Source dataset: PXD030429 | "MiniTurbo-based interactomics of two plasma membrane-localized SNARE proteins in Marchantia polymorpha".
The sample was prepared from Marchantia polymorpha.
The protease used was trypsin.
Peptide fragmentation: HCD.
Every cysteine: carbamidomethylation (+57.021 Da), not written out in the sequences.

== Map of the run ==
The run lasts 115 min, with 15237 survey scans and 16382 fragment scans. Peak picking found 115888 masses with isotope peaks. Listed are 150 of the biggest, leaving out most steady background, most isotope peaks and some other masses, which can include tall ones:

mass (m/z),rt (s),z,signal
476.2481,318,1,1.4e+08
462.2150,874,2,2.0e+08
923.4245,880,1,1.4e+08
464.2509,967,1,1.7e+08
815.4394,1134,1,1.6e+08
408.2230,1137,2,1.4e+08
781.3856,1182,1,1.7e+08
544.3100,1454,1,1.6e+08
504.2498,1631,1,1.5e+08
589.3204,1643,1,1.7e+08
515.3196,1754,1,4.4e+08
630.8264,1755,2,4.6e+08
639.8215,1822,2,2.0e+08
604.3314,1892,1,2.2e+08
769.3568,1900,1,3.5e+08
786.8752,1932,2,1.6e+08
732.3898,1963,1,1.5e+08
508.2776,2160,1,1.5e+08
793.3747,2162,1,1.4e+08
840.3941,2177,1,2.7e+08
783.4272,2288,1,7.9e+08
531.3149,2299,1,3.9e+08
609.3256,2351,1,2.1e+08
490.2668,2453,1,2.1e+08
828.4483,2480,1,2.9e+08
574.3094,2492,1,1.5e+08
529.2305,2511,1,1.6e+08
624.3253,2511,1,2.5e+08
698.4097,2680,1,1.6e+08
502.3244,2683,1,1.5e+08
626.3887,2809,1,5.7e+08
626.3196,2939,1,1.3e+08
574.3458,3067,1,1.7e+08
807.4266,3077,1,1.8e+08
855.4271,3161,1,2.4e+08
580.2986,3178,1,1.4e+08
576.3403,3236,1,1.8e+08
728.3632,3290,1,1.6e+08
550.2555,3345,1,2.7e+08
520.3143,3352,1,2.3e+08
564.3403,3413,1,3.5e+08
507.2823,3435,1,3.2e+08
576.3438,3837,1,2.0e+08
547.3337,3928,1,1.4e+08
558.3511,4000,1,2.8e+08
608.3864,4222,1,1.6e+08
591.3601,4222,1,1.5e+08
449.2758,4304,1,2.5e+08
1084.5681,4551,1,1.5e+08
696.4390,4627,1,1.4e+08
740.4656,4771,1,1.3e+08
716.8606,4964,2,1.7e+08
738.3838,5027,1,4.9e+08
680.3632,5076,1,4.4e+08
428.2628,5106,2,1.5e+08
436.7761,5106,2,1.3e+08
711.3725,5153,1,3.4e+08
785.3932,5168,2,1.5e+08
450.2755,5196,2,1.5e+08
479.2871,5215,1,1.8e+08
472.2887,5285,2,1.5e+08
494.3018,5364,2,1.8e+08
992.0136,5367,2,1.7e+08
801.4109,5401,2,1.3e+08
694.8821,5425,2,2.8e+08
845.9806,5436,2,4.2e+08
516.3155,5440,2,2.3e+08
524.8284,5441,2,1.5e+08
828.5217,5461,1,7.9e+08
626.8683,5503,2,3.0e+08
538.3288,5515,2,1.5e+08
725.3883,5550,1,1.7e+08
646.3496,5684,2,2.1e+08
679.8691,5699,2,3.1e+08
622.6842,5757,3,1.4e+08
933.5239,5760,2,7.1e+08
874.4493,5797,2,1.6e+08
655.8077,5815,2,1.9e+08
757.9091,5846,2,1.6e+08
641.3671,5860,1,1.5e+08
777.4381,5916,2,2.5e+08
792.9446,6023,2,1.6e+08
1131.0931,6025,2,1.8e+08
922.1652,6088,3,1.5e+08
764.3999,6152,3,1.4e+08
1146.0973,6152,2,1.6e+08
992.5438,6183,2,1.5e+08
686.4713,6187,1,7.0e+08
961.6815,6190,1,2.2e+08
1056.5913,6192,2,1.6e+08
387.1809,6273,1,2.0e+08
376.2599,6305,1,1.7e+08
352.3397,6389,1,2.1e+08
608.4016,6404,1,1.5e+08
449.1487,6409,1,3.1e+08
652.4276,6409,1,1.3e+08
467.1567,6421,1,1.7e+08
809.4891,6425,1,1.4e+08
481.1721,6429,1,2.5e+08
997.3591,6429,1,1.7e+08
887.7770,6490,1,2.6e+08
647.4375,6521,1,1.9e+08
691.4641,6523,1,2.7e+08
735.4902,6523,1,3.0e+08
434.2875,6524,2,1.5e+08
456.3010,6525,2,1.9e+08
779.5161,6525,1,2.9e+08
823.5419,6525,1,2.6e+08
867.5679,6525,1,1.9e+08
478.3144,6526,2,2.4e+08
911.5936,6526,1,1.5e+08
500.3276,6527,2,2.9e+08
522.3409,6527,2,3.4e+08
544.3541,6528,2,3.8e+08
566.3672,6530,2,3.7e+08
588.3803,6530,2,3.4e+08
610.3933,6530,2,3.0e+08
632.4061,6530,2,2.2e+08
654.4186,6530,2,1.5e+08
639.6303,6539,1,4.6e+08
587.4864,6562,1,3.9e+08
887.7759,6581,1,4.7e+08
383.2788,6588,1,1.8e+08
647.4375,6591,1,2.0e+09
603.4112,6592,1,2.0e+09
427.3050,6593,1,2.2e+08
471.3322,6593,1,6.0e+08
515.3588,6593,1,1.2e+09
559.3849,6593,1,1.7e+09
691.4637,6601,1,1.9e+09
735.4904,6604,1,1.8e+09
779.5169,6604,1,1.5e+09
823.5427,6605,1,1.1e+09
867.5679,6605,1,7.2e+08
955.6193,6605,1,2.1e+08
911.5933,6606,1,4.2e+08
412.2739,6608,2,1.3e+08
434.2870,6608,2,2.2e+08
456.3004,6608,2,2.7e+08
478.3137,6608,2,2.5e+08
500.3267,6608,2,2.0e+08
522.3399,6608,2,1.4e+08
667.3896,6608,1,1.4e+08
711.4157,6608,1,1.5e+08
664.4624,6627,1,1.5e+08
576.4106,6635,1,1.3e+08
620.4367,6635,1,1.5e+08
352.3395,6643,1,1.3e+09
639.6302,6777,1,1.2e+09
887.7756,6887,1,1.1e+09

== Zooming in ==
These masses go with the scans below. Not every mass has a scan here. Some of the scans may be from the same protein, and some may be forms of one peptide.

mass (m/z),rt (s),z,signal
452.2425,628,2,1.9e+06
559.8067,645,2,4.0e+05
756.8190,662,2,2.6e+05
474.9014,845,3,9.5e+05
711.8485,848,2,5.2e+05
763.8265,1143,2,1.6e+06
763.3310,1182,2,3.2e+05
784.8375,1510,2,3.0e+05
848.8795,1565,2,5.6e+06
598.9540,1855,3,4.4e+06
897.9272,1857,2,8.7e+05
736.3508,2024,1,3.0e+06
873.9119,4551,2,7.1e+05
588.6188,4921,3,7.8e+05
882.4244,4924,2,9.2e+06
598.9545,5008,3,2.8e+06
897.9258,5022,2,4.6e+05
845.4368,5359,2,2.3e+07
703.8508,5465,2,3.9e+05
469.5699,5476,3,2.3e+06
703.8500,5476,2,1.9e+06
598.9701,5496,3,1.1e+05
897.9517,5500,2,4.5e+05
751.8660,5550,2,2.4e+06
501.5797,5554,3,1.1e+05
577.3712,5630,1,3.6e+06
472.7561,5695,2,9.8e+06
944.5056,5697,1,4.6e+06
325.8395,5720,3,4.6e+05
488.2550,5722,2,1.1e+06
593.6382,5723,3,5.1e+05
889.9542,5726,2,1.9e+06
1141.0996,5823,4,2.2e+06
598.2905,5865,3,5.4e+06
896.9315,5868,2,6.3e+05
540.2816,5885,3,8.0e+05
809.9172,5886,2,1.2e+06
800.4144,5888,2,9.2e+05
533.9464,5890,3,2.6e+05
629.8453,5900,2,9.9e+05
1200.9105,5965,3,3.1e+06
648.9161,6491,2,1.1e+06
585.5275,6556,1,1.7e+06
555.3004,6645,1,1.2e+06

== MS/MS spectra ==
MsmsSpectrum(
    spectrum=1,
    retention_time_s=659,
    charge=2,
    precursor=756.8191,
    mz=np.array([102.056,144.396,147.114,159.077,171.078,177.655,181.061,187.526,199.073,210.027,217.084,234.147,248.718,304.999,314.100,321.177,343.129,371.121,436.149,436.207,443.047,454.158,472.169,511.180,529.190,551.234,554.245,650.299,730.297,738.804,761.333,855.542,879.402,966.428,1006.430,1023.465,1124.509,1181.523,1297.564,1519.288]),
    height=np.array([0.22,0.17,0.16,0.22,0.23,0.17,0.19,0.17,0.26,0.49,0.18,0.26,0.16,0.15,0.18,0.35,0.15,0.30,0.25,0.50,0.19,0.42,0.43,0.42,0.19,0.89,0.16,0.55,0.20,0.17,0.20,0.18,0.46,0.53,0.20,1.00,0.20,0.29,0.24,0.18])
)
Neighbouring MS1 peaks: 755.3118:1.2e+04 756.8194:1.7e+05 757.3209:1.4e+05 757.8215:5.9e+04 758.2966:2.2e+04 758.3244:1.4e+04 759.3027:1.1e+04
Peak labels:
147.11 → y1+
234.15 → y2+
321.18 → y3+
436.21 → y4+
551.23 → y5+
650.30 → y6+
879.40 → y8+
966.43 → y9+
1023.47 → y10+
1124.51 → y11+
1181.52 → y12+
217.08 → b2+
761.33 → y7-NH3+
1006.43 → y10-NH3+
554.25 → y11-NH3++
199.07 → b2-H2O+
314.10 → b3-H2O+
371.12 → b4-H2O+
472.17 → b5-H2O+
529.19 → b6-H2O+
102.06 → a1+
159.08 → int GT
Peptide matches:
1) ESDGTGSTQVDDSSK - confident

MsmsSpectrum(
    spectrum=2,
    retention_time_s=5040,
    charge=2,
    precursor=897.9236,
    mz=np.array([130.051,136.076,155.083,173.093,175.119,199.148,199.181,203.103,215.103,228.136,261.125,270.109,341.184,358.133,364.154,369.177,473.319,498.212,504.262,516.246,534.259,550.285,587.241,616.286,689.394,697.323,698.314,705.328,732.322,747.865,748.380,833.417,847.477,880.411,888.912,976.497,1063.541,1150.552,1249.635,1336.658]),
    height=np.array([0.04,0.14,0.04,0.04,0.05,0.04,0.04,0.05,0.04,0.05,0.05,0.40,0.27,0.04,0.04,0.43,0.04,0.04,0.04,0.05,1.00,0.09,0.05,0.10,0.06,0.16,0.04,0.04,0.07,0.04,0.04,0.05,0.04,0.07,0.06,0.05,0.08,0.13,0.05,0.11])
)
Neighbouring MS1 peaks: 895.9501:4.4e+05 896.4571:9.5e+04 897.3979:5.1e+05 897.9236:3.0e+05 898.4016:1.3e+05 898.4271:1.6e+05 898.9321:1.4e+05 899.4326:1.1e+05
Peak labels:
175.12 → y1+
473.32 → y4+
689.39 → y6+
847.48 → y8+
976.50 → y9+
1063.54 → y10+
1150.55 → y11+
1249.64 → y12+
1336.66 → y13+
747.87 → y15++
358.13 → b4+
732.32 → b8+
888.91 → precursor-H2O++
Peptide matches:
1) DANGTSVSSESASEGKLR - confident

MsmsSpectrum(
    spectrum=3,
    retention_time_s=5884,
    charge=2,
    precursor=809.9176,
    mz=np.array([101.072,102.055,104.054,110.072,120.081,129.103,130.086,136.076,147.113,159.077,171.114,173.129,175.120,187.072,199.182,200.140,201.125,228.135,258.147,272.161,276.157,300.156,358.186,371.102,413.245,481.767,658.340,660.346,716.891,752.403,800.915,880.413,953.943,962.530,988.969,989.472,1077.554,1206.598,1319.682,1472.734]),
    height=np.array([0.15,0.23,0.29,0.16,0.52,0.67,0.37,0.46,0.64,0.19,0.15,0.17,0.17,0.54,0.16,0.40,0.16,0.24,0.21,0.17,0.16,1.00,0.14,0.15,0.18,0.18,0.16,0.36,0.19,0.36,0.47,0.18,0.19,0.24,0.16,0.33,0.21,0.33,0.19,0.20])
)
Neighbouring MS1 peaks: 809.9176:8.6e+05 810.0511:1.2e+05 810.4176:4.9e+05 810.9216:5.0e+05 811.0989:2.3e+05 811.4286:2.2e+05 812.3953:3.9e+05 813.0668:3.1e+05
Peak labels:
147.11 → y1+
276.16 → y2+
962.53 → y9+
481.77 → y9++
1077.55 → y10+
1206.60 → y11+
1319.68 → y12+
660.35 → y12++
716.89 → y13++
752.40 → y14++
187.07 → b2+
300.16 → b3+
413.25 → b4+
1472.73 → b14+
129.10 → y1-H2O+
130.09 → y1-NH3+
258.15 → y2-H2O+
159.08 → a2+
272.16 → a3+
800.92 → precursor-H2O++
102.06 → E immonium
Peptide matches:
1) DALLEDLRASTGTEK - confident

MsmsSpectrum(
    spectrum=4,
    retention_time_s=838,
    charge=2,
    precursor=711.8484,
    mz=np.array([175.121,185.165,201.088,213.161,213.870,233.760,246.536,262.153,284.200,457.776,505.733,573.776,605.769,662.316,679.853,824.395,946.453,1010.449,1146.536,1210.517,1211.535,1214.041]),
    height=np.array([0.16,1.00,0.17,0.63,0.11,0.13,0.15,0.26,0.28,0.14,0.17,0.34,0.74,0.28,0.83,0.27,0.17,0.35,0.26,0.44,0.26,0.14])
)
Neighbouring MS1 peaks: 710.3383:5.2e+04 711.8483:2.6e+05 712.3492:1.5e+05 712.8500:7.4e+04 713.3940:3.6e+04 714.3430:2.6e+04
Peak labels:
175.12 → y1+
262.15 → y2+
824.40 → y7+
1010.45 → y9+
505.73 → y9++
1210.52 → y11+
605.77 → y11++
662.32 → y12++
213.16 → b2+
284.20 → b3+
1146.54 → y11-CH4SO+
573.78 → y11-CH4SO++
185.17 → a2+
679.85 → precursor-CH4SO++
201.09 → int AE
Peptide matches:
1) VIAEGEGTKM(+15.99)ESR - confident

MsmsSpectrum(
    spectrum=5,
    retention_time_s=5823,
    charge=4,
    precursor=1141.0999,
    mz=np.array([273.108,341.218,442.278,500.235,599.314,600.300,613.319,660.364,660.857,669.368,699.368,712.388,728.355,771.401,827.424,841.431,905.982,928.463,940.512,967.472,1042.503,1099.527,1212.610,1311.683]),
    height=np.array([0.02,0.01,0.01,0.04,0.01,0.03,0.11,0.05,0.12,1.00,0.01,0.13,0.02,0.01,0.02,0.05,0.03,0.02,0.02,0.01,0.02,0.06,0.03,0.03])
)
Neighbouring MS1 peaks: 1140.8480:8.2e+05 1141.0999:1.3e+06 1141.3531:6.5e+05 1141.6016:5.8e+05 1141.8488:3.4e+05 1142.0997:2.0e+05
Peak labels:
669.37 → y11++
771.40 → y20+++
827.42 → b21+++
660.86 → y11-NH3++
Peptide matches:
1) QLYHVEIRQPNSLPAQLYPTMETAVVWGMRVALALLCYK via the M+2 peak - doubtful
2) QLYHVEIRQPN(+0.98)SLPAQLYPTMETAVVWGMRVALALLCYK via the M+1 peak - doubtful
The extra dalton could be deamidation or an isotope peak.

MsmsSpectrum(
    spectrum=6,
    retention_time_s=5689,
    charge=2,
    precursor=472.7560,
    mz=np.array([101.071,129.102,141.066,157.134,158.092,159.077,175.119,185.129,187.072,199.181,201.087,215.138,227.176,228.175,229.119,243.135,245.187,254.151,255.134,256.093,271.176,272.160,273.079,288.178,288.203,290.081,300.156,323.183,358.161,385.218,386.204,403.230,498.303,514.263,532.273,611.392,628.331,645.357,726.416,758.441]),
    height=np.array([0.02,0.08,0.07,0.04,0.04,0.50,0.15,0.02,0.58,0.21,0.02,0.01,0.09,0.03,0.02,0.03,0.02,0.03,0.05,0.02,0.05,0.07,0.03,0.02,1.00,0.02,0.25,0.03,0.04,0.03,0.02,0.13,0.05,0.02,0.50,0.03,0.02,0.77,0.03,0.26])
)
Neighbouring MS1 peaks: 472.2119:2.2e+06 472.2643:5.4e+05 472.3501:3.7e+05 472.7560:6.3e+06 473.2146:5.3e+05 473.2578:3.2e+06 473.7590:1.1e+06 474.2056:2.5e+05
Compared with scan 3, this peptide measures about 674.32 Da lighter. The peaks in common include that scan's b2+ and b3+. Moved by the same mass, divided by the ion's charge: scan 3's y9+ to 288.20 (y2+ here), y10+ to 403.23 (y3+ here), y11+ to 532.27 (y4+ here), y12+ to 645.36 (y5+ here), y12++ to 323.18 (y5++ here).
Peak labels:
175.12 → y1+
288.20 → y2+
403.23 → y3+
532.27 → y4+
645.36 → y5+
323.18 → y5++
758.44 → y6+
187.07 → b2+
300.16 → b3+
158.09 → y1-NH3+
271.18 → y2-NH3+
385.22 → y3-H2O+
386.20 → y3-NH3+
514.26 → y4-H2O+
628.33 → y5-NH3+
159.08 → a2+
272.16 → a3+
157.13 → int AL-CO
185.13 → int AL
199.18 → int LL-CO
215.14 → int LE-CO
227.18 → int LL
229.12 → int DL
243.14 → int LE
358.16 → int LED
Peptide matches:
1) DALLEDLR - confident

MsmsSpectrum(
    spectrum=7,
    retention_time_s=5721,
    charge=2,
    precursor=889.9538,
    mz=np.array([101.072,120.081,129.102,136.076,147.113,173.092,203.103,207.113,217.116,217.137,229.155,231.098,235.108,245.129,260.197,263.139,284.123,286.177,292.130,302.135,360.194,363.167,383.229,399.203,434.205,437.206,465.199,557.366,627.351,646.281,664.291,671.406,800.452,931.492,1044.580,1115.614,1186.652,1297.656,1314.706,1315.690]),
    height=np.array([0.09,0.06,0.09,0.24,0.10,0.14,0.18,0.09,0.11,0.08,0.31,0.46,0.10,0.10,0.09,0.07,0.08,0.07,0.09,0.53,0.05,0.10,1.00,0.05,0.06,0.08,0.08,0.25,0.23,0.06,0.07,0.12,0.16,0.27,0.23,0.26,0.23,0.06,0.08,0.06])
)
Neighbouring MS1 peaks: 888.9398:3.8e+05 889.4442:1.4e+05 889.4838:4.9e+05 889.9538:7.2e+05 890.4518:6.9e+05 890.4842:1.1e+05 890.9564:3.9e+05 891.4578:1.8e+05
Peak labels:
147.11 → y1+
260.20 → y2+
557.37 → y5+
671.41 → y6+
800.45 → y7+
931.49 → y8+
1044.58 → y9+
1115.61 → y10+
1186.65 → y11+
1314.71 → y12+
231.10 → b2+
302.14 → b3+
465.20 → b4+
664.29 → b6+
129.10 → y1-H2O+
284.12 → b3-H2O+
646.28 → b6-H2O+
203.10 → a2+
437.21 → a4+
207.11 → int AY-CO
235.11 → int AY
292.13 → int YQ
363.17 → int AYQ
434.21 → int AYQA
101.07 → Q immonium
136.08 → Y immonium
Peptide matches:
1) TEAYQAALMENPSLIK - confident

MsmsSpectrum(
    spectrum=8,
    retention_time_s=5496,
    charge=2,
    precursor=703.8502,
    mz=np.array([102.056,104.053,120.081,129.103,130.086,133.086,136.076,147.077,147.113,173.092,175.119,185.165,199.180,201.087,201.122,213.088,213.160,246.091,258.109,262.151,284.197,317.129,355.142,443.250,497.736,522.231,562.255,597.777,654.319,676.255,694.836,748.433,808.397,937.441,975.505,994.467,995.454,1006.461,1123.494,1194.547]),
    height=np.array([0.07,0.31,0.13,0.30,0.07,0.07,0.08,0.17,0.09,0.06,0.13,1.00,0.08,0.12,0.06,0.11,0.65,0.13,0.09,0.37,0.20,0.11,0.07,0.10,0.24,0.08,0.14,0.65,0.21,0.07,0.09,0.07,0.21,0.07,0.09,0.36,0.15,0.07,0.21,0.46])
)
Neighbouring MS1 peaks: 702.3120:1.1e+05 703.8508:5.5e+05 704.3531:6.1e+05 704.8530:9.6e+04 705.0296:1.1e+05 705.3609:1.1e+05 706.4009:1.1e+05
Relative to scan 4, the neutral mass is about 16.00 Da lighter. Shared peaks include that scan's b2+, b3+, y1+ and y2+. Moved by the same mass, divided by the ion's charge: scan 4's y7+ to 808.40, y9+ to 994.47, y9++ to 497.74, y11+ to 1194.55, y11++ to 597.78.
Peak labels:
175.12 → y1+
262.15 → y2+
522.23 → y4+
808.40 → y7+
937.44 → y8+
994.47 → y9+
497.74 → y9++
1123.49 → y10+
562.26 → y10++
1194.55 → y11+
597.78 → y11++
654.32 → y12++
213.16 → b2+
284.20 → b3+
185.17 → a2+
694.84 → precursor-H2O++
173.09 → int AE-CO
201.09 → int AE
258.11 → int AEG
102.06 → E immonium
104.05 → M immonium
Peptide matches:
1) VIAEGEGTKMESR - confident

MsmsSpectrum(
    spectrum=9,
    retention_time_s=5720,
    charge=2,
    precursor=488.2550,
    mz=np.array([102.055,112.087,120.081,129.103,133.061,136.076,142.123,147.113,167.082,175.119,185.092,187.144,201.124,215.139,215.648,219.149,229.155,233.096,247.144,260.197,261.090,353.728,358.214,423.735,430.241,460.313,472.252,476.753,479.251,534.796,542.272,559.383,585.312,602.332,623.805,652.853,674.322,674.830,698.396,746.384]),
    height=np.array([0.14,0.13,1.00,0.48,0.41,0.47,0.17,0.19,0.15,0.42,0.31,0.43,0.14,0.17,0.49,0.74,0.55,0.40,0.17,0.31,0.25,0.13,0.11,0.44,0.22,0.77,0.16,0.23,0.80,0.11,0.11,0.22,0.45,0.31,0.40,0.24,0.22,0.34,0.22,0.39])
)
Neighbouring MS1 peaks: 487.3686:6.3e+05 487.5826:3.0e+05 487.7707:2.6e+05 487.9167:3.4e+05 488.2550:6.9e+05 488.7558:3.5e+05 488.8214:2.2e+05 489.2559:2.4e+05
Peak labels:
175.12 → y1+
602.33 → y5+
358.21 → y6++
423.74 → y7++
261.09 → b2+
585.31 → y5-NH3+
698.40 → y6-NH3+
102.06 → a1+
233.10 → a2+
479.25 → precursor-H2O++
112.09 → R-NH3 immonium
Peptide matches:
1) EMLGDRVR - confident

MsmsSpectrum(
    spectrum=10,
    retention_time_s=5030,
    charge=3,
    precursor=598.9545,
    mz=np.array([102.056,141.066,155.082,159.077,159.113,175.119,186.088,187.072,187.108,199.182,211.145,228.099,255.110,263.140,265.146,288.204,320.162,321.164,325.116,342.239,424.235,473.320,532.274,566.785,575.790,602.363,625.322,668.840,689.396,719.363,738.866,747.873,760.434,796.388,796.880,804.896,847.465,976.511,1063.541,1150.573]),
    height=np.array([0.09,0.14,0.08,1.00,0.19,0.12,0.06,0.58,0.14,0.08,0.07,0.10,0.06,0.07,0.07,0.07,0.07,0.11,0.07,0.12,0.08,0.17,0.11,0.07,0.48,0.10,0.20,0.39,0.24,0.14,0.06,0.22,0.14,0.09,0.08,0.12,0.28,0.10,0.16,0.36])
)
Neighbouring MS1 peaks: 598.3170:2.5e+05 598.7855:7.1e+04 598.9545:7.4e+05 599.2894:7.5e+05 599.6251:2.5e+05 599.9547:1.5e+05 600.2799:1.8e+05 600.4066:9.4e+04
The same neutral mass as scan 2, in a different charge state and at about the same time. Recurring here: scan 2's y1+, y4+, y6+, y8+, y9+, y10+, y11+ and y15++.
Peak labels:
175.12 → y1+
288.20 → y2+
473.32 → y4+
602.36 → y5+
689.40 → y6+
760.43 → y7+
847.47 → y8+
424.24 → y8++
976.51 → y9+
1063.54 → y10+
532.27 → y10++
1150.57 → y11+
575.79 → y11++
625.32 → y12++
668.84 → y13++
719.36 → y14++
747.87 → y15++
804.90 → y16++
187.07 → b2+
566.79 → y11-H2O++
738.87 → y15-H2O++
796.39 → y16-NH3++
159.08 → a2+
159.11 → int SV-CO
186.09 → int AN
187.11 → int SV
102.06 → E immonium
Peptide matches:
1) DANGTSVSSESASEGKLR - confident

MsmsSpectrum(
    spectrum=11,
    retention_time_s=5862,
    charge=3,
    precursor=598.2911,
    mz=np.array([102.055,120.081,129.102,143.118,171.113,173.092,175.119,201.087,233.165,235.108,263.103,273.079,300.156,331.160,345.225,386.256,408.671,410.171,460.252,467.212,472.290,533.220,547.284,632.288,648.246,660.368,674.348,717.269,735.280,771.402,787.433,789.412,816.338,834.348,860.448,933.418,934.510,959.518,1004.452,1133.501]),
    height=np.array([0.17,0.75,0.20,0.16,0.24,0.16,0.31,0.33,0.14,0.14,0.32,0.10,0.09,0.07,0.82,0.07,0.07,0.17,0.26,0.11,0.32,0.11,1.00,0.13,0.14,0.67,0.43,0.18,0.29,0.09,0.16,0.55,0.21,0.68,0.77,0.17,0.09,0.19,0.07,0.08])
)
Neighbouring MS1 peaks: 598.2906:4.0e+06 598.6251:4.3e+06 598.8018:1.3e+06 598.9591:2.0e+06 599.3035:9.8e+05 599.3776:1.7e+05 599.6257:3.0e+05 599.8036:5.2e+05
Peak labels:
175.12 → y1+
345.23 → y3+
460.25 → y4+
547.28 → y5+
660.37 → y6+
789.41 → y7+
860.45 → y8+
959.52 → y9+
331.16 → b3+
533.22 → b5+
648.25 → b6+
735.28 → b7+
834.35 → b8+
933.42 → b9+
467.21 → b9++
1004.45 → b10+
1133.50 → b11+
771.40 → y7-H2O+
201.09 → b4-NH3++
717.27 → b7-H2O+
816.34 → b8-H2O+
408.67 → b8-H2O++
143.12 → int VA-CO
171.11 → int VA
300.16 → int VAE
102.06 → E immonium
Peptide matches:
1) SDKSDDSVVAELSDGIR - confident

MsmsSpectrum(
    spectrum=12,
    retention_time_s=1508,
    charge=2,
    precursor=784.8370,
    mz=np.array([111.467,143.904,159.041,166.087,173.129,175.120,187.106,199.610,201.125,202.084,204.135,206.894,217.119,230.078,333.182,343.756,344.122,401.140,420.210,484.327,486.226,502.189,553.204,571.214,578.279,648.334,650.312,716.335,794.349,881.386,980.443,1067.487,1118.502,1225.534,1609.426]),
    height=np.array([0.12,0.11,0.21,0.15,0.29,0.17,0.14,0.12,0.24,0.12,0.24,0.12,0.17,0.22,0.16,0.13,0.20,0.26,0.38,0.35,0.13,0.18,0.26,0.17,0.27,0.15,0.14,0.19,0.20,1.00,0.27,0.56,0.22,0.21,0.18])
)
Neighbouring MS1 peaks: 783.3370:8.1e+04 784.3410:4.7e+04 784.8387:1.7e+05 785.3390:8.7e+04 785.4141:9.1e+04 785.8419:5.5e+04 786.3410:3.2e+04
Peak labels:
204.14 → y2+
333.18 → y3+
420.21 → y4+
578.28 → y6+
794.35 → y8+
881.39 → y9+
980.44 → y10+
1067.49 → y11+
1225.53 → y13+
159.04 → b1+
230.08 → b2+
344.12 → b3+
401.14 → b4+
502.19 → b5+
187.11 → y2-NH3+
571.21 → b6-H2O+
202.08 → a2+
Peptide matches:
1) (+43.01)-DANGTSVSSESASEGK - fairly confident

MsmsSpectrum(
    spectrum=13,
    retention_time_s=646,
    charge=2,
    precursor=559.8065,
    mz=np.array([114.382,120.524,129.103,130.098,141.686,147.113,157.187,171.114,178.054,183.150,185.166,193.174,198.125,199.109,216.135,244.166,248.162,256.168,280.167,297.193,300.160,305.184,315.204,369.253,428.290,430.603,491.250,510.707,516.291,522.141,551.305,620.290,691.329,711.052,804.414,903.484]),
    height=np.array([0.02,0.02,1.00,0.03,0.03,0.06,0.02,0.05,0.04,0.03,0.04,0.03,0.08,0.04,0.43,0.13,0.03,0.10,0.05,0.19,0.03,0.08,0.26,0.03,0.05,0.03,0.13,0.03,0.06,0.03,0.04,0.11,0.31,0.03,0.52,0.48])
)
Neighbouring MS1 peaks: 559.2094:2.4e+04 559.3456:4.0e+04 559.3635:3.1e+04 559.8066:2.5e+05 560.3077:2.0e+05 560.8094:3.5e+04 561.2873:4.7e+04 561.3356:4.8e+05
Peak labels:
147.11 → y1+
248.16 → y2+
305.18 → y3+
491.25 → y5+
620.29 → y6+
691.33 → y7+
804.41 → y8+
903.48 → y9+
516.29 → y10++
216.14 → b2+
315.20 → b3+
428.29 → b4+
129.10 → y1-H2O+
198.13 → b2-H2O+
199.11 → b2-NH3+
297.19 → b3-H2O+
Peptide matches:
1) SKVIAEGEGTK - confident

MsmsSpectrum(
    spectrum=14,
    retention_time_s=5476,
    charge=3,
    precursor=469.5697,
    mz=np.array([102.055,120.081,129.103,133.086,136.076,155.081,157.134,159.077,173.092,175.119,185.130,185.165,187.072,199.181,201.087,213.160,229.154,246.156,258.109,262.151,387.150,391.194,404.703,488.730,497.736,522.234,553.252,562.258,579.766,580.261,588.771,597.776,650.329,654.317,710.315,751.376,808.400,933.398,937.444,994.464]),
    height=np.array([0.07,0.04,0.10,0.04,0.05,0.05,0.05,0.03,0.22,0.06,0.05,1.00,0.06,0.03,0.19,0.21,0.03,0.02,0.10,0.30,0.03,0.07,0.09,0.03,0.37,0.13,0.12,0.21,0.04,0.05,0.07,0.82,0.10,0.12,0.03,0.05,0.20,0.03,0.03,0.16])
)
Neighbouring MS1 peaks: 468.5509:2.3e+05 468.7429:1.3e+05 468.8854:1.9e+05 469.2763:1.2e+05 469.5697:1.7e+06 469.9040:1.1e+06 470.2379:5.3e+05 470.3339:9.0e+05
Same neutral mass as scan 8, at another charge and at about the same time. Shared peaks include that scan's y4+, y7+, y8+, y9+, y9++, y10++, y11++ and y12++.
Peak labels:
175.12 → y1+
262.15 → y2+
391.19 → y3+
522.23 → y4+
650.33 → y5+
751.38 → y6+
808.40 → y7+
404.70 → y7++
937.44 → y8+
994.46 → y9+
497.74 → y9++
562.26 → y10++
597.78 → y11++
654.32 → y12++
213.16 → b2+
488.73 → y9-H2O++
553.25 → y10-H2O++
588.77 → y11-H2O++
185.17 → a2+
157.13 → int IA-CO
159.08 → int GT
173.09 → int AE-CO
185.13 → int IA
187.07 → int EG
201.09 → int AE
258.11 → int AEG
387.15 → int AEGE
102.06 → E immonium
Peptide matches:
1) VIAEGEGTKMESR - confident

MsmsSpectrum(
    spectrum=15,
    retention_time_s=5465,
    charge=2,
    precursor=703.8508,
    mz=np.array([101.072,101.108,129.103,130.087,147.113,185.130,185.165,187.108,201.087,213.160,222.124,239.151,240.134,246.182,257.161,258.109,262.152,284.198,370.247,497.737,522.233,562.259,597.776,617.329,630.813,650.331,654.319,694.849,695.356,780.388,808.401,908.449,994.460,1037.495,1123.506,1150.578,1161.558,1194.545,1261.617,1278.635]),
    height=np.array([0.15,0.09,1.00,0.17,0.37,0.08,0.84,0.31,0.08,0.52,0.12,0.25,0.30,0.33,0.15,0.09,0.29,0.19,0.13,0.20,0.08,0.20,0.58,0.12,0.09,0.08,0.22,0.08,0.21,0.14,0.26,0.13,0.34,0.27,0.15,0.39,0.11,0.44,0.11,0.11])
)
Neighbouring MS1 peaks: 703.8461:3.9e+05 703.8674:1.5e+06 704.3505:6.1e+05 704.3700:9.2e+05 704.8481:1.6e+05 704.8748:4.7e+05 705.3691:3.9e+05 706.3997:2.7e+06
The same neutral mass as scan 14, in a different charge state and at about the same time. Recurring here: scan 14's y4+, y5+, y7+, y9+, y9++, y10++, y11++ and y12++.
Peak labels:
262.15 → y2+
522.23 → y4+
650.33 → y5+
808.40 → y7+
994.46 → y9+
497.74 → y9++
1123.51 → y10+
562.26 → y10++
1194.55 → y11+
597.78 → y11++
654.32 → y12++
213.16 → b2+
284.20 → b3+
185.17 → a2+
694.85 → precursor-H2O++
185.13 → int IA
201.09 → int AE
258.11 → int AEG
101.11 → K immonium
Peptide matches:
1) VIAEGEGTKMESR - confident
Probably mixed in: KQIEQYNQEVK, 2+, precursor 703.87. Ions: y1+ 147.11, y2+ 246.18, b2+ 257.16, b3+ 370.25, y5+ 617.33, y6+ 780.39, y7+ 908.45, y8+ 1037.50, y9+ 1150.58, b9+ 1161.56, y10+ 1278.64

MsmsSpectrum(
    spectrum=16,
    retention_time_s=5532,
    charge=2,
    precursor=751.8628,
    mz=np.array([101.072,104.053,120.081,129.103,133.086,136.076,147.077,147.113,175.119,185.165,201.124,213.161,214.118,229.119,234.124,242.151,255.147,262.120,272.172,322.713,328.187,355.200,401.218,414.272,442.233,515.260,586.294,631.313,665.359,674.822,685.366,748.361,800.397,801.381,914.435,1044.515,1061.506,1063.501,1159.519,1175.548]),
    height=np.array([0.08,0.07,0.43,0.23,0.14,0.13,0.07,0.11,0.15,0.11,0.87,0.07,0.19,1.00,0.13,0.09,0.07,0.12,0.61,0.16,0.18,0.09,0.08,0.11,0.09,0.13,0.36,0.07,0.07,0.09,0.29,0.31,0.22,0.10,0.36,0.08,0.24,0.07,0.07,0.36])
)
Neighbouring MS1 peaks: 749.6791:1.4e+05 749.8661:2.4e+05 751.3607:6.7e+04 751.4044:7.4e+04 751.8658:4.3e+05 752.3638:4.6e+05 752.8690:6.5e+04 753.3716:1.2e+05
Peak labels:
175.12 → y1+
272.17 → y2+
401.22 → y3+
515.26 → y4+
586.29 → y5+
685.37 → y6+
800.40 → y7+
914.44 → y8+
1061.51 → y9+
1175.55 → y10+
229.12 → b2+
328.19 → b3+
442.23 → b4+
255.15 → y2-NH3+
201.12 → a2+
185.17 → int LV-CO
213.16 → int LV
214.12 → int VN
234.12 → int NF-CO
262.12 → int NF
120.08 → F immonium
Peptide matches:
1) DLVNFNDVANEPR - confident

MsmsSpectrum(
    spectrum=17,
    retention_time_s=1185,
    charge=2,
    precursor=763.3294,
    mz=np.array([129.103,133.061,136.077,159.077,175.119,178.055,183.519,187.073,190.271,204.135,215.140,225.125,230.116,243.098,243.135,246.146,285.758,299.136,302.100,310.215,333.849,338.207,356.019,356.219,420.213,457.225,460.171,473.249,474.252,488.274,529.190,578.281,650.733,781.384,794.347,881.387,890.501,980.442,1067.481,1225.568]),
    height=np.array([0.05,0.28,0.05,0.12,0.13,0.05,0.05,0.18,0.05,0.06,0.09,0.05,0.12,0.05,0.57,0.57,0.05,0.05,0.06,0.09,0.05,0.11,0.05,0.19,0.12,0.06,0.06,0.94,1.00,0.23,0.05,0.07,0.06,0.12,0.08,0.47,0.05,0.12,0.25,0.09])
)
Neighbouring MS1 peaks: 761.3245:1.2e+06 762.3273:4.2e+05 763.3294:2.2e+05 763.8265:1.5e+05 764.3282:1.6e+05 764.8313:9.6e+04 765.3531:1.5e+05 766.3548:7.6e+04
Relative to scan 12, the neutral mass is about 43.02 Da lighter. The peaks in common include scan 12's y2+, y4+, y6+, y8+, y9+, y10+ and y11+.
Peak labels:
204.14 → y2+
420.21 → y4+
578.28 → y6+
794.35 → y8+
881.39 → y9+
980.44 → y10+
1067.48 → y11+
1225.57 → y13+
187.07 → b2+
129.10 → y1-H2O+
529.19 → b6-NH3+
159.08 → a2+
Peptide matches:
1) DANGTSVSSESASEGK - fairly confident

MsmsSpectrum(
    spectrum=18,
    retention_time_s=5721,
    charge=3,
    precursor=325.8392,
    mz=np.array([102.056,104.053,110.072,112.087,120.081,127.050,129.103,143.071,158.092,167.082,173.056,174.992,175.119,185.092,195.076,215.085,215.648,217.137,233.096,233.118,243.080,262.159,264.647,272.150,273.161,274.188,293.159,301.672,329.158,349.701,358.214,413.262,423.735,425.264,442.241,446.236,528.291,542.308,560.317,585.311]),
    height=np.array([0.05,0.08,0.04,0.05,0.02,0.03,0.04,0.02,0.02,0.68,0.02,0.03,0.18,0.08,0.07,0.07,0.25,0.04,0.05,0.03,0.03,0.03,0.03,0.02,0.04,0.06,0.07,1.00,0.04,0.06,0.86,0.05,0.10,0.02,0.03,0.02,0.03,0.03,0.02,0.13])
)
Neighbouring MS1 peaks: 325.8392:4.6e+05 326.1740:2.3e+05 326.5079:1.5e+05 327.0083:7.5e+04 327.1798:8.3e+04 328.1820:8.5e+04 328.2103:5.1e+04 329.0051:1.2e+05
The same neutral mass as scan 9, in a different charge state and at about the same time. Recurring here: that scan's y1+, y6++ and y7++.
Peak labels:
175.12 → y1+
274.19 → y2+
215.65 → y3++
273.16 → y4++
301.67 → y5++
358.21 → y6++
423.74 → y7++
158.09 → y1-NH3+
413.26 → y3-NH3+
528.29 → y4-NH3+
264.65 → y4-NH3++
585.31 → y5-NH3+
293.16 → y5-NH3++
349.70 → y6-NH3++
243.08 → b2-H2O+
102.06 → a1+
233.10 → a2+
173.06 → int GD
329.16 → int GDR
442.24 → int LGDR
104.05 → M immonium
112.09 → R-NH3 immonium
Peptide matches:
1) EMLGDRVR - confident

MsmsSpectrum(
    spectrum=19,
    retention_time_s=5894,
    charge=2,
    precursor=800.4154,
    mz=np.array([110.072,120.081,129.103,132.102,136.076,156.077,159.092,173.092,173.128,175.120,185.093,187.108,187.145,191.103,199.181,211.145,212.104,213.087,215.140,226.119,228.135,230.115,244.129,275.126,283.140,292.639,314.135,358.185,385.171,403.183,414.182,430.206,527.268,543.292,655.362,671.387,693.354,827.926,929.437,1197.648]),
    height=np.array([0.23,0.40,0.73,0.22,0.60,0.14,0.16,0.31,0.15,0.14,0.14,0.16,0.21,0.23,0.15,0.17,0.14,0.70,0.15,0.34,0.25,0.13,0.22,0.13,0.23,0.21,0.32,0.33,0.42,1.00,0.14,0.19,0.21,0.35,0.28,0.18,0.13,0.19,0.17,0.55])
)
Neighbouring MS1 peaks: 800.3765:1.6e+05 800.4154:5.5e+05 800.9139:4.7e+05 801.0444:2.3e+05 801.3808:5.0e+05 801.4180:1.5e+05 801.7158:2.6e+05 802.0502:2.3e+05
Peak labels:
191.10 → y2+
403.18 → y4+
929.44 → y10+
244.13 → b2+
430.21 → b3+
543.29 → b4+
671.39 → b5+
1197.65 → b11+
173.09 → y2-H2O+
385.17 → y4-H2O+
226.12 → b2-H2O+
212.10 → int PGG
283.14 → int PGGA
314.14 → int PDT
414.18 → int PGGAM
527.27 → int PGGAML
159.09 → W immonium
Peptide matches:
1) DKWLKPGGAMLPDTA - fairly confident

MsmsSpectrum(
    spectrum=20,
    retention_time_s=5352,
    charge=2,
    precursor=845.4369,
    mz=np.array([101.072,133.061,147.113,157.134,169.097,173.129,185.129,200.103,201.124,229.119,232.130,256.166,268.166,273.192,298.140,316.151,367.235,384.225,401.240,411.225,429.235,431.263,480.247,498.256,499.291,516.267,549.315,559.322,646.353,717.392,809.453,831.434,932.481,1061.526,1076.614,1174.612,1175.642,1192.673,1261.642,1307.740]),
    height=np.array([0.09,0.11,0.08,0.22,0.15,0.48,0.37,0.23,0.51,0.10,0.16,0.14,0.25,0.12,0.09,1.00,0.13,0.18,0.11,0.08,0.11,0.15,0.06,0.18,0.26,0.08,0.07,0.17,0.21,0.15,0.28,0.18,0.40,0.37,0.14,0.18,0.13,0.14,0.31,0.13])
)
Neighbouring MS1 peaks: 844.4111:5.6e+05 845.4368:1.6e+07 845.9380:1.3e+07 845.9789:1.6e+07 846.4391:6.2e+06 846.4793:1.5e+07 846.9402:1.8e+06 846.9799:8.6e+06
Peak labels:
147.11 → y1+
431.26 → y5+
559.32 → y7+
646.35 → y8+
717.39 → y9+
831.43 → y10+
932.48 → y11+
1061.53 → y12+
1174.61 → y13+
1261.64 → y14+
201.12 → b2+
316.15 → b3+
429.24 → b4+
516.27 → b5+
298.14 → b3-H2O+
411.23 → b4-H2O+
498.26 → b5-H2O+
173.13 → a2+
401.24 → a4+
229.12 → int ID
Peptide matches:
1) SIDISLETNASGAGGAVK - confident

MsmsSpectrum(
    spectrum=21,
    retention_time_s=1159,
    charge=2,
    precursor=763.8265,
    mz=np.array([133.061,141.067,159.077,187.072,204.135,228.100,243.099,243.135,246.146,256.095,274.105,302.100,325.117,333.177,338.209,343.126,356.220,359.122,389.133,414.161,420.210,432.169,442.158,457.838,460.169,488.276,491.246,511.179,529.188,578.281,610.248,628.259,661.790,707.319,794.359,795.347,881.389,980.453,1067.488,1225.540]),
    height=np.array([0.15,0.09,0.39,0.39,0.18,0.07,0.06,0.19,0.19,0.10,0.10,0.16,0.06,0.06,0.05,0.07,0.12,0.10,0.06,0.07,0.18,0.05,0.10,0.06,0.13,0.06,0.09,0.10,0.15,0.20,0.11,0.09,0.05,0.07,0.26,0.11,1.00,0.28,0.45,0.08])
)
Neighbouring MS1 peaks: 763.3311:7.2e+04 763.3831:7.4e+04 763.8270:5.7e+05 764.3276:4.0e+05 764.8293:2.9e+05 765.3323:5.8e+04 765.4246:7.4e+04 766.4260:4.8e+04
Compared with scan 17, this peptide measures about 0.99 Da heavier. Recurring here: scan 17's b2+, y2+, y4+, y6+, y8+, y9+, y10+ and y11+.
Peak labels:
204.14 → y2+
333.18 → y3+
420.21 → y4+
491.25 → y5+
578.28 → y6+
707.32 → y7+
794.36 → y8+
881.39 → y9+
980.45 → y10+
1067.49 → y11+
187.07 → b2+
302.10 → b3+
359.12 → b4+
460.17 → b5+
661.79 → y14-H2O++
442.16 → b5-H2O+
529.19 → b6-H2O+
628.26 → b7-H2O+
159.08 → a2+
274.11 → a3+
Peptide matches:
1) DAN(+0.98)GTSVSSESASEGK - confident

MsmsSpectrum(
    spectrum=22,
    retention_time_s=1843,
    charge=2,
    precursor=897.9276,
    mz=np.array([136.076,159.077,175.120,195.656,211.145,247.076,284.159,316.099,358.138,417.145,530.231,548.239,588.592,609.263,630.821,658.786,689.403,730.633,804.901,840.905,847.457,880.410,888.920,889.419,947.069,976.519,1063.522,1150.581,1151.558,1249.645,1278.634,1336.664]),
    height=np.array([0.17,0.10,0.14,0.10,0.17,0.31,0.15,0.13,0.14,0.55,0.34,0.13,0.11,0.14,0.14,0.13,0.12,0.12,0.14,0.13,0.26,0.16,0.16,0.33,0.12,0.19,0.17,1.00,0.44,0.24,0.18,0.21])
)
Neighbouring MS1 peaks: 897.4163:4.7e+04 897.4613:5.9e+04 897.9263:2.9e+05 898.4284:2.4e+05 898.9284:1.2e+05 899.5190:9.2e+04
Same neutral mass as scan 10, in a different charge state, but 53 min earlier. Recurring here: that scan's y1+, y6+, y8+, y9+, y10+, y11+ and y16++.
Peak labels:
175.12 → y1+
689.40 → y6+
847.46 → y8+
976.52 → y9+
1063.52 → y10+
1150.58 → y11+
1249.65 → y12+
1336.66 → y13+
804.90 → y16++
358.14 → b4+
159.08 → a2+
888.92 → precursor-H2O++
889.42 → precursor-NH3++
Peptide matches:
1) DANGTSVSSESASEGKLR - confident

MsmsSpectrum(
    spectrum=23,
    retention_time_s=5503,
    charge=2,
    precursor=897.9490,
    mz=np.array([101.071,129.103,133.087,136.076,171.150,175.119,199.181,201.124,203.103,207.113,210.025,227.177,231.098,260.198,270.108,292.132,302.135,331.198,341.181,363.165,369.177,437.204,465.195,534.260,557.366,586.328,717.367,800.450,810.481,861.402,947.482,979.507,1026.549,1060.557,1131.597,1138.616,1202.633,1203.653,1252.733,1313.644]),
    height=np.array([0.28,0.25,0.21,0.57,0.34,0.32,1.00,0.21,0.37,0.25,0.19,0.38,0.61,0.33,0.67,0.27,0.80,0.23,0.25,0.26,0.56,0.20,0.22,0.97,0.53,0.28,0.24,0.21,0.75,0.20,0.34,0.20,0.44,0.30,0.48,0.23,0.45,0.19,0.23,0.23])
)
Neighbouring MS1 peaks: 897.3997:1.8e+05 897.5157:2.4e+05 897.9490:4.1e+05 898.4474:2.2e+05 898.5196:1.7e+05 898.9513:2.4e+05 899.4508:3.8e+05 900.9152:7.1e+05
Against scan 7, this peptide measures about 15.99 Da heavier. Shared peaks include that scan's b2+, b3+, b4+, y2+, y5+ and y7+. Shifted by that mass: that scan's y8+ to 947.48, y9+ to 1060.56, y10+ to 1131.60, y11+ to 1202.63.
Peak labels:
260.20 → y2+
557.37 → y5+
800.45 → y7+
947.48 → y8+
1060.56 → y9+
1131.60 → y10+
1202.63 → y11+
231.10 → b2+
302.14 → b3+
465.20 → b4+
129.10 → y1-H2O+
203.10 → a2+
437.20 → a4+
363.17 → int AYQ
101.07 → Q immonium
136.08 → Y immonium
Peptide matches:
1) TEAYQAALM(+15.99)ENPSLIK - confident

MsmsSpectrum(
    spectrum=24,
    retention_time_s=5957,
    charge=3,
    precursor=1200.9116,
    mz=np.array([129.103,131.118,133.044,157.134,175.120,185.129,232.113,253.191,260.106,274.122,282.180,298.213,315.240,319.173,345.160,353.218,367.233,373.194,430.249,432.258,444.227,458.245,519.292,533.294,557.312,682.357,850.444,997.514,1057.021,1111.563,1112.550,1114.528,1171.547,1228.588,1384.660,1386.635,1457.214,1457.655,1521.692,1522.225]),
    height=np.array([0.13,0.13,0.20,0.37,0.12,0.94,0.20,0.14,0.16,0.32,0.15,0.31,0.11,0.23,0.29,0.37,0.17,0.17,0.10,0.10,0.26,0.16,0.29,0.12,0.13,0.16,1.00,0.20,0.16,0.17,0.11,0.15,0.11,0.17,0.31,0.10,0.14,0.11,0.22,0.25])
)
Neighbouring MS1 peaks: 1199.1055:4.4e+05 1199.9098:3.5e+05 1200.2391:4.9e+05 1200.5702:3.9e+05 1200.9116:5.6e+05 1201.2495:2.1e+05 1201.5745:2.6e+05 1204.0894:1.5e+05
Peak labels:
175.12 → y1+
319.17 → y3+
432.26 → y4+
519.29 → y5+
682.36 → y6+
850.44 → y8+
997.51 → y9+
1111.56 → y10+
1384.66 → y13+
1057.02 → y20++
1114.53 → y21++
185.13 → b2+
298.21 → b3+
458.25 → b4+
557.31 → b5+
157.13 → a2+
430.25 → a4+
232.11 → int CV-CO
260.11 → int CV
274.12 → int LC
345.16 → int ALC
373.19 → int LCV
444.23 → int ALCV
133.04 → C(cam) immonium
Peptide matches:
1) IALCVEDDNLNLDGLDKDTVGSENFPAYSISGR via the M+3 peak - tentative
2) IALCVEDDNLN(+0.98)LDGLDKDTVGSENFPAYSISGR via the M+2 peak - doubtful
The extra dalton could be deamidation or an isotope peak.

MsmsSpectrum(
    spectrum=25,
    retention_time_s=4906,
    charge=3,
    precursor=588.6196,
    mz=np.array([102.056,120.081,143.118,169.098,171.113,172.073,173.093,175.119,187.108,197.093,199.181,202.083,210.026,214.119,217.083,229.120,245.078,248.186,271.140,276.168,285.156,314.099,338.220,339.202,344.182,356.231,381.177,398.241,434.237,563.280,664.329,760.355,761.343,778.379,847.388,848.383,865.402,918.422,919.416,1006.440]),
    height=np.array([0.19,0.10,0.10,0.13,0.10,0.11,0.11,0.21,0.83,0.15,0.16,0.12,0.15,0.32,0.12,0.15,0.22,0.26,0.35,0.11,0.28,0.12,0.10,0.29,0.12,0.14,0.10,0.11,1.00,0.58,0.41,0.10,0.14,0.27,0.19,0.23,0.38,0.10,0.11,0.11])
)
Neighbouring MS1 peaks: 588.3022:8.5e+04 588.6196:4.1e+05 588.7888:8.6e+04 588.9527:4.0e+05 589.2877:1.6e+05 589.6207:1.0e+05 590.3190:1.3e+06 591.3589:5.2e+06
Peak labels:
175.12 → y1+
276.17 → y2+
434.24 → y4+
563.28 → y5+
664.33 → y6+
778.38 → y7+
865.40 → y8+
214.12 → b2+
271.14 → b3+
760.36 → y7-H2O+
761.34 → y7-NH3+
381.18 → y7-NH3++
847.39 → y8-H2O+
848.38 → y8-NH3+
918.42 → y9-H2O+
919.42 → y9-NH3+
1006.44 → y10-NH3+
197.09 → b2-NH3+
143.12 → int GL-CO
171.11 → int GL
172.07 → int NG
202.08 → int SN
217.08 → int ES
229.12 → int LD
245.08 → int DE
285.16 → int NGL
398.24 → int NGLL
102.06 → E immonium
Peptide matches:
1) VNGLLDESASNTEGTTR - confident

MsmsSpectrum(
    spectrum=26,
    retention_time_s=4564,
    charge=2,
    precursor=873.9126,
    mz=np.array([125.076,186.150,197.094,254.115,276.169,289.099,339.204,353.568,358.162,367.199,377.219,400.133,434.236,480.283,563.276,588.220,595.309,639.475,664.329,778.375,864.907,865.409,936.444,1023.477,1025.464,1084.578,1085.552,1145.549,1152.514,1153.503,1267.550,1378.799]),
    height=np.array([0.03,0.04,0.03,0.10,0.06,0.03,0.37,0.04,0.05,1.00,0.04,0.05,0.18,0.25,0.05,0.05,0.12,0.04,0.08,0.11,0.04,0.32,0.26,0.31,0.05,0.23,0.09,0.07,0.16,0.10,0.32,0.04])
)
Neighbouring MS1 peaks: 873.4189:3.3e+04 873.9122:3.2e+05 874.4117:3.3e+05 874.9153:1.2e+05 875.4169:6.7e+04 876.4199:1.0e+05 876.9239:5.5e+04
Relative to scan 25, the neutral mass is about 17.03 Da lighter. Shared peaks include that scan's y2+, y4+, y5+, y6+, y7+ and y8+. Moved by the same mass: that scan's b2+ to 197.09, b3+ to 254.12.
Peak labels:
276.17 → y2+
377.22 → y3+
434.24 → y4+
563.28 → y5+
664.33 → y6+
778.38 → y7+
865.41 → y8+
936.44 → y9+
1023.48 → y10+
1152.51 → y11+
1267.55 → y12+
197.09 → b2+
254.12 → b3+
367.20 → b4+
480.28 → b5+
595.31 → b6+
339.20 → a4+
864.91 → precursor-H2O++
358.16 → int LDE
Peptide matches:
1) VN(-17.03)GLLDESASNTEGTTR - leaning

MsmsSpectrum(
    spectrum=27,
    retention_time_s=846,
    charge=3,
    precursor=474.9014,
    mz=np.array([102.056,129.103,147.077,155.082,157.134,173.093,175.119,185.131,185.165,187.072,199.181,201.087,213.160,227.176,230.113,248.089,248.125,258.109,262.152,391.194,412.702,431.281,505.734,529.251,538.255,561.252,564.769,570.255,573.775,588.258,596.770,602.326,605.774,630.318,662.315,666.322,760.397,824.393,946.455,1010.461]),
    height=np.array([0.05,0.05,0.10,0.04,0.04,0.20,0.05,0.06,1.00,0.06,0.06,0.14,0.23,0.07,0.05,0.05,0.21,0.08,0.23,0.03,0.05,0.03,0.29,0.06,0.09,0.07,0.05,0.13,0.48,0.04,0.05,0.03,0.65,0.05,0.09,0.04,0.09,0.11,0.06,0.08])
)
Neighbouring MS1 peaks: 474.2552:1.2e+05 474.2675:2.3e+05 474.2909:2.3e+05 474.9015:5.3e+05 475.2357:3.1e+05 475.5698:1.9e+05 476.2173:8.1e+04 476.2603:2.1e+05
The same neutral mass as scan 4, at another charge and at about the same time. Shared peaks include scan 4's b2+, y1+, y2+, y7+, y9+, y9++, y11++ and y12++.
Peak labels:
175.12 → y1+
262.15 → y2+
391.19 → y3+
666.32 → y5+
824.39 → y7+
412.70 → y7++
1010.46 → y9+
505.73 → y9++
570.26 → y10++
605.77 → y11++
662.32 → y12++
213.16 → b2+
602.33 → y5-CH4SO+
760.40 → y7-CH4SO+
946.46 → y9-CH4SO+
538.26 → y10-CH4SO++
561.25 → y10-H2O++
573.78 → y11-CH4SO++
596.77 → y11-H2O++
630.32 → y12-CH4SO++
185.17 → a2+
157.13 → int IA-CO
173.09 → int AE-CO
185.13 → int IA
187.07 → int EG
201.09 → int AE
258.11 → int AEG
102.06 → E immonium
Peptide matches:
1) VIAEGEGTKM(+15.99)ESR - confident

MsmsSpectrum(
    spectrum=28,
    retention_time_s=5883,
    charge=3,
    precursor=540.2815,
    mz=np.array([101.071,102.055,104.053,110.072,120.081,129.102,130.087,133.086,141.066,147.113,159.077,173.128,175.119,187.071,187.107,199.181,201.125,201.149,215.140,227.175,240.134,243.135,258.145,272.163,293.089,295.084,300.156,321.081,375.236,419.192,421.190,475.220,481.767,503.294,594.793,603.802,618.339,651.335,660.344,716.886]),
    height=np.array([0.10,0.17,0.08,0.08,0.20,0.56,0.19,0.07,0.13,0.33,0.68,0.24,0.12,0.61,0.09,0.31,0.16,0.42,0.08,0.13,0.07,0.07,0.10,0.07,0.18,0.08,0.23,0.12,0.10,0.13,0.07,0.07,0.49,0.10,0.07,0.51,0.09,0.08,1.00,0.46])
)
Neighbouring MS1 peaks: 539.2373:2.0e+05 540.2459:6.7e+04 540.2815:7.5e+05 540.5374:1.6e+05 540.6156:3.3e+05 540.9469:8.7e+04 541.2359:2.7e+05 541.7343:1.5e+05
Same neutral mass as scan 3, at another charge and at about the same time. The peaks in common include scan 3's b2+, b3+, y1+, y9++, y12++ and y13++.
Peak labels:
147.11 → y1+
481.77 → y9++
603.80 → y11++
660.34 → y12++
716.89 → y13++
187.07 → b2+
300.16 → b3+
129.10 → y1-H2O+
130.09 → y1-NH3+
258.15 → y2-H2O+
594.79 → y11-H2O++
651.34 → y12-H2O++
159.08 → a2+
272.16 → a3+
199.18 → int LL-CO
215.14 → int LE-CO
227.18 → int LL
243.14 → int LE
102.06 → E immonium
Peptide matches:
1) DALLEDLRASTGTEK - fairly confident

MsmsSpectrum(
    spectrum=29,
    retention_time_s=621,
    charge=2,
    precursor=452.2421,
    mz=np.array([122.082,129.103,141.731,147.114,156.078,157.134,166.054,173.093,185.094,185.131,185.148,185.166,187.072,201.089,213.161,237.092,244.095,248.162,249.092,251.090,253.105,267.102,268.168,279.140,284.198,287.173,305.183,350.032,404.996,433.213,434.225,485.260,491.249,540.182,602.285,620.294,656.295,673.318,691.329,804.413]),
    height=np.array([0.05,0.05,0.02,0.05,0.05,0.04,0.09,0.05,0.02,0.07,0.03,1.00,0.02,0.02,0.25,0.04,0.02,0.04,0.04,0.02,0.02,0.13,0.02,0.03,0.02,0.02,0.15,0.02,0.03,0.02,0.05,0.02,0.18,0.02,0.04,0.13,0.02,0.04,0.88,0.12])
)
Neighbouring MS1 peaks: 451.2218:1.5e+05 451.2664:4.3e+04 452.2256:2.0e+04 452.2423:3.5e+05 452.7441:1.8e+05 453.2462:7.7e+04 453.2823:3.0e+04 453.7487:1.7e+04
Compared with scan 13, the neutral mass is about 215.13 Da lighter. The peaks in common include that scan's y1+, y2+, y3+, y5+, y6+, y7+ and y8+. Shifted by that mass: that scan's b4+ to 213.16 (b2+ here).
Peak labels:
147.11 → y1+
248.16 → y2+
305.18 → y3+
434.23 → y4+
491.25 → y5+
620.29 → y6+
691.33 → y7+
804.41 → y8+
213.16 → b2+
284.20 → b3+
129.10 → y1-H2O+
287.17 → y3-H2O+
602.29 → y6-H2O+
673.32 → y7-H2O+
185.17 → a2+
157.13 → int IA-CO
173.09 → int AE-CO
185.13 → int IA
187.07 → int EG
201.09 → int AE
244.10 → int GEG
Peptide matches:
1) VIAEGEGTK - confident

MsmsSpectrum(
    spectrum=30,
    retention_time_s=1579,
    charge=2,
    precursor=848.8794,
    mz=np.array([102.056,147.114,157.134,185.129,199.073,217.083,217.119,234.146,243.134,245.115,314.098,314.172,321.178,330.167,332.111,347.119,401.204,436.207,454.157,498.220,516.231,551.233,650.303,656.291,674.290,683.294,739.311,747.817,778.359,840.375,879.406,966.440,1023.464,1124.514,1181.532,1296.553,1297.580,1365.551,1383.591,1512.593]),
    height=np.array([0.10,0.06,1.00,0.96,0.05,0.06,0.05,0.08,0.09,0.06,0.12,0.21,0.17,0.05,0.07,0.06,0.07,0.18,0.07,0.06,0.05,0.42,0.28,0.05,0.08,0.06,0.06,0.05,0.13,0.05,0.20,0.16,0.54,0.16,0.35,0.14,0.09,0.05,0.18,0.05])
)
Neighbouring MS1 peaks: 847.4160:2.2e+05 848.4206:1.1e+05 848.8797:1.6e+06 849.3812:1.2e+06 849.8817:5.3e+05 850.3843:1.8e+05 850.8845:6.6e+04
Compared with scan 1, the neutral mass is about 184.12 Da heavier. Shared peaks include scan 1's y4+, y5+, y6+, y8+, y9+, y10+, y11+ and y12+. Shifted by that mass: scan 1's b2+ to 401.20 (b4+ here).
Peak labels:
147.11 → y1+
234.15 → y2+
321.18 → y3+
436.21 → y4+
551.23 → y5+
650.30 → y6+
778.36 → y7+
879.41 → y8+
966.44 → y9+
1023.46 → y10+
1124.51 → y11+
1181.53 → y12+
1296.55 → y13+
1383.59 → y14+
185.13 → b2+
314.17 → b3+
401.20 → b4+
516.23 → b5+
217.12 → y2-NH3+
683.29 → y14-H2O++
747.82 → y15-H2O++
498.22 → b5-H2O+
656.29 → b7-H2O+
157.13 → a2+
840.38 → precursor-NH3++
199.07 → int ES-H2O
217.08 → int ES
243.13 → int LE
314.10 → int ESD-H2O
330.17 → int LES
332.11 → int ESD
102.06 → E immonium
Peptide matches:
1) ALESDGTGSTQVDDSSK - confident

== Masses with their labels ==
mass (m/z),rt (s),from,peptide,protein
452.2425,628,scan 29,VIAEGEGTK,Protein arginine N-methyltransferase domain-containing protein (A0AAF6BIF2)
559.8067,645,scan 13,SKVIAEGEGTK,Protein arginine N-methyltransferase domain-containing protein (A0AAF6BIF2)
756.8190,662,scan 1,ESDGTGSTQVDDSSK,Protein arginine N-methyltransferase domain-containing protein (A0AAF6BIF2)
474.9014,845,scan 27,VIAEGEGTKM(+15.99)ESR,Protein arginine N-methyltransferase domain-containing protein (A0AAF6BIF2)
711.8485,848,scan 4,VIAEGEGTKM(+15.99)ESR,Protein arginine N-methyltransferase domain-containing protein (A0AAF6BIF2)
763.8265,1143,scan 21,DAN(+0.98)GTSVSSESASEGK,Protein arginine N-methyltransferase domain-containing protein (A0AAF6BIF2)
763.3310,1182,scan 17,DANGTSVSSESASEGK,Protein arginine N-methyltransferase domain-containing protein (A0AAF6BIF2)
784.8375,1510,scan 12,(+43.01)-DANGTSVSSESASEGK,Protein arginine N-methyltransferase domain-containing protein (A0AAF6BIF2)
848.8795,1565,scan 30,ALESDGTGSTQVDDSSK,Protein arginine N-methyltransferase domain-containing protein (A0AAF6BIF2)
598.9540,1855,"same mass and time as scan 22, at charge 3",DANGTSVSSESASEGKLR,Protein arginine N-methyltransferase domain-containing protein (A0AAF6BIF2)
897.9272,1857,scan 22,DANGTSVSSESASEGKLR,Protein arginine N-methyltransferase domain-containing protein (A0AAF6BIF2)
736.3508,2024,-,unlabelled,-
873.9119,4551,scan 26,VN(-17.03)GLLDESASNTEGTTR (uncertain),"Protein arginine N-methyltransferase domain-containing protein (A0AAF6BIF2), if the peptide is right"
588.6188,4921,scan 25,VNGLLDESASNTEGTTR,Protein arginine N-methyltransferase domain-containing protein (A0AAF6BIF2)
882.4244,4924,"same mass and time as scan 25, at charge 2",VNGLLDESASNTEGTTR,Protein arginine N-methyltransferase domain-containing protein (A0AAF6BIF2)
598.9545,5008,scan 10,DANGTSVSSESASEGKLR,Protein arginine N-methyltransferase domain-containing protein (A0AAF6BIF2)
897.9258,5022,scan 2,DANGTSVSSESASEGKLR,Protein arginine N-methyltransferase domain-containing protein (A0AAF6BIF2)
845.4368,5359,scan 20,SIDISLETNASGAGGAVK,Protein arginine N-methyltransferase domain-containing protein (A0AAF6BIF2)
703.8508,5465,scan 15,VIAEGEGTKMESR,Protein arginine N-methyltransferase domain-containing protein (A0AAF6BIF2)
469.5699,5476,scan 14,VIAEGEGTKMESR,Protein arginine N-methyltransferase domain-containing protein (A0AAF6BIF2)
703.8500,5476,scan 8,VIAEGEGTKMESR,Protein arginine N-methyltransferase domain-containing protein (A0AAF6BIF2)
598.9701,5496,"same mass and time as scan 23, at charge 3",TEAYQAALM(+15.99)ENPSLIK,Protein arginine N-methyltransferase domain-containing protein (A0AAF6BIF2)
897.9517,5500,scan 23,TEAYQAALM(+15.99)ENPSLIK,Protein arginine N-methyltransferase domain-containing protein (A0AAF6BIF2)
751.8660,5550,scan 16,DLVNFNDVANEPR,Protein arginine N-methyltransferase domain-containing protein (A0AAF6BIF2)
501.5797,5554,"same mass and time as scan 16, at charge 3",DLVNFNDVANEPR,Protein arginine N-methyltransferase domain-containing protein (A0AAF6BIF2)
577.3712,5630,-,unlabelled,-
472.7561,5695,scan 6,DALLEDLR,Protein arginine N-methyltransferase domain-containing protein (A0AAF6BIF2)
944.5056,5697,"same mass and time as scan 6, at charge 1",DALLEDLR,Protein arginine N-methyltransferase domain-containing protein (A0AAF6BIF2)
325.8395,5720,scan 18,EMLGDRVR,Protein arginine N-methyltransferase domain-containing protein (A0AAF6BIF2)
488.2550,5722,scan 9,EMLGDRVR,Protein arginine N-methyltransferase domain-containing protein (A0AAF6BIF2)
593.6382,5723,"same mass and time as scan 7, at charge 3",TEAYQAALMENPSLIK,Protein arginine N-methyltransferase domain-containing protein (A0AAF6BIF2)
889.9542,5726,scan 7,TEAYQAALMENPSLIK,Protein arginine N-methyltransferase domain-containing protein (A0AAF6BIF2)
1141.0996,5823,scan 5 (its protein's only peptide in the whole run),QLYHVEIRQPNSLPAQLYPTMETAVVWGMRVALALLCYK via the M+2 peak (only a guess),"AAA+ ATPase domain-containing protein (A0A176VC03), if the peptide is right (rests on one peptide)"
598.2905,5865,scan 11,SDKSDDSVVAELSDGIR,Protein arginine N-methyltransferase domain-containing protein (A0AAF6BIF2)
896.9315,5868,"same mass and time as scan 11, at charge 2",SDKSDDSVVAELSDGIR,Protein arginine N-methyltransferase domain-containing protein (A0AAF6BIF2)
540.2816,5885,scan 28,DALLEDLRASTGTEK,Protein arginine N-methyltransferase domain-containing protein (A0AAF6BIF2)
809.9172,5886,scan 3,DALLEDLRASTGTEK,Protein arginine N-methyltransferase domain-containing protein (A0AAF6BIF2)
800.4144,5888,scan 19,DKWLKPGGAMLPDTA,Protein arginine N-methyltransferase domain-containing protein (A0AAF6BIF2)
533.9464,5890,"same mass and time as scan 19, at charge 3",DKWLKPGGAMLPDTA,Protein arginine N-methyltransferase domain-containing protein (A0AAF6BIF2)
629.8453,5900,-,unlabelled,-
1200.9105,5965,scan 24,IALCVEDDNLNLDGLDKDTVGSENFPAYSISGR via the M+3 peak (uncertain),Protein arginine N-methyltransferase domain-containing protein (A0AAF6BIF2)
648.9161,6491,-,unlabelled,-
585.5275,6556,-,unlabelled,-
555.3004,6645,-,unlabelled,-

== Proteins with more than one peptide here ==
- Scans 1, 2, 3, 4, 6, 7, 8, 9, 10, 11, 12, 13, 14, 15, 16, 17, 18, 19, 20, 21, 22, 23, 24, 25, 27, 28, 29 and 30: 17 peptides of Protein arginine N-methyltransferase domain-containing protein (Mp_5g14740, A0AAF6BIF2). These scans cover residues 102-116, 167-198, 249-279, 314-337, 382-398, 449-463, 548-564, 613-645 and 656-673 of its 682 residues. Scan 26 may belong here too.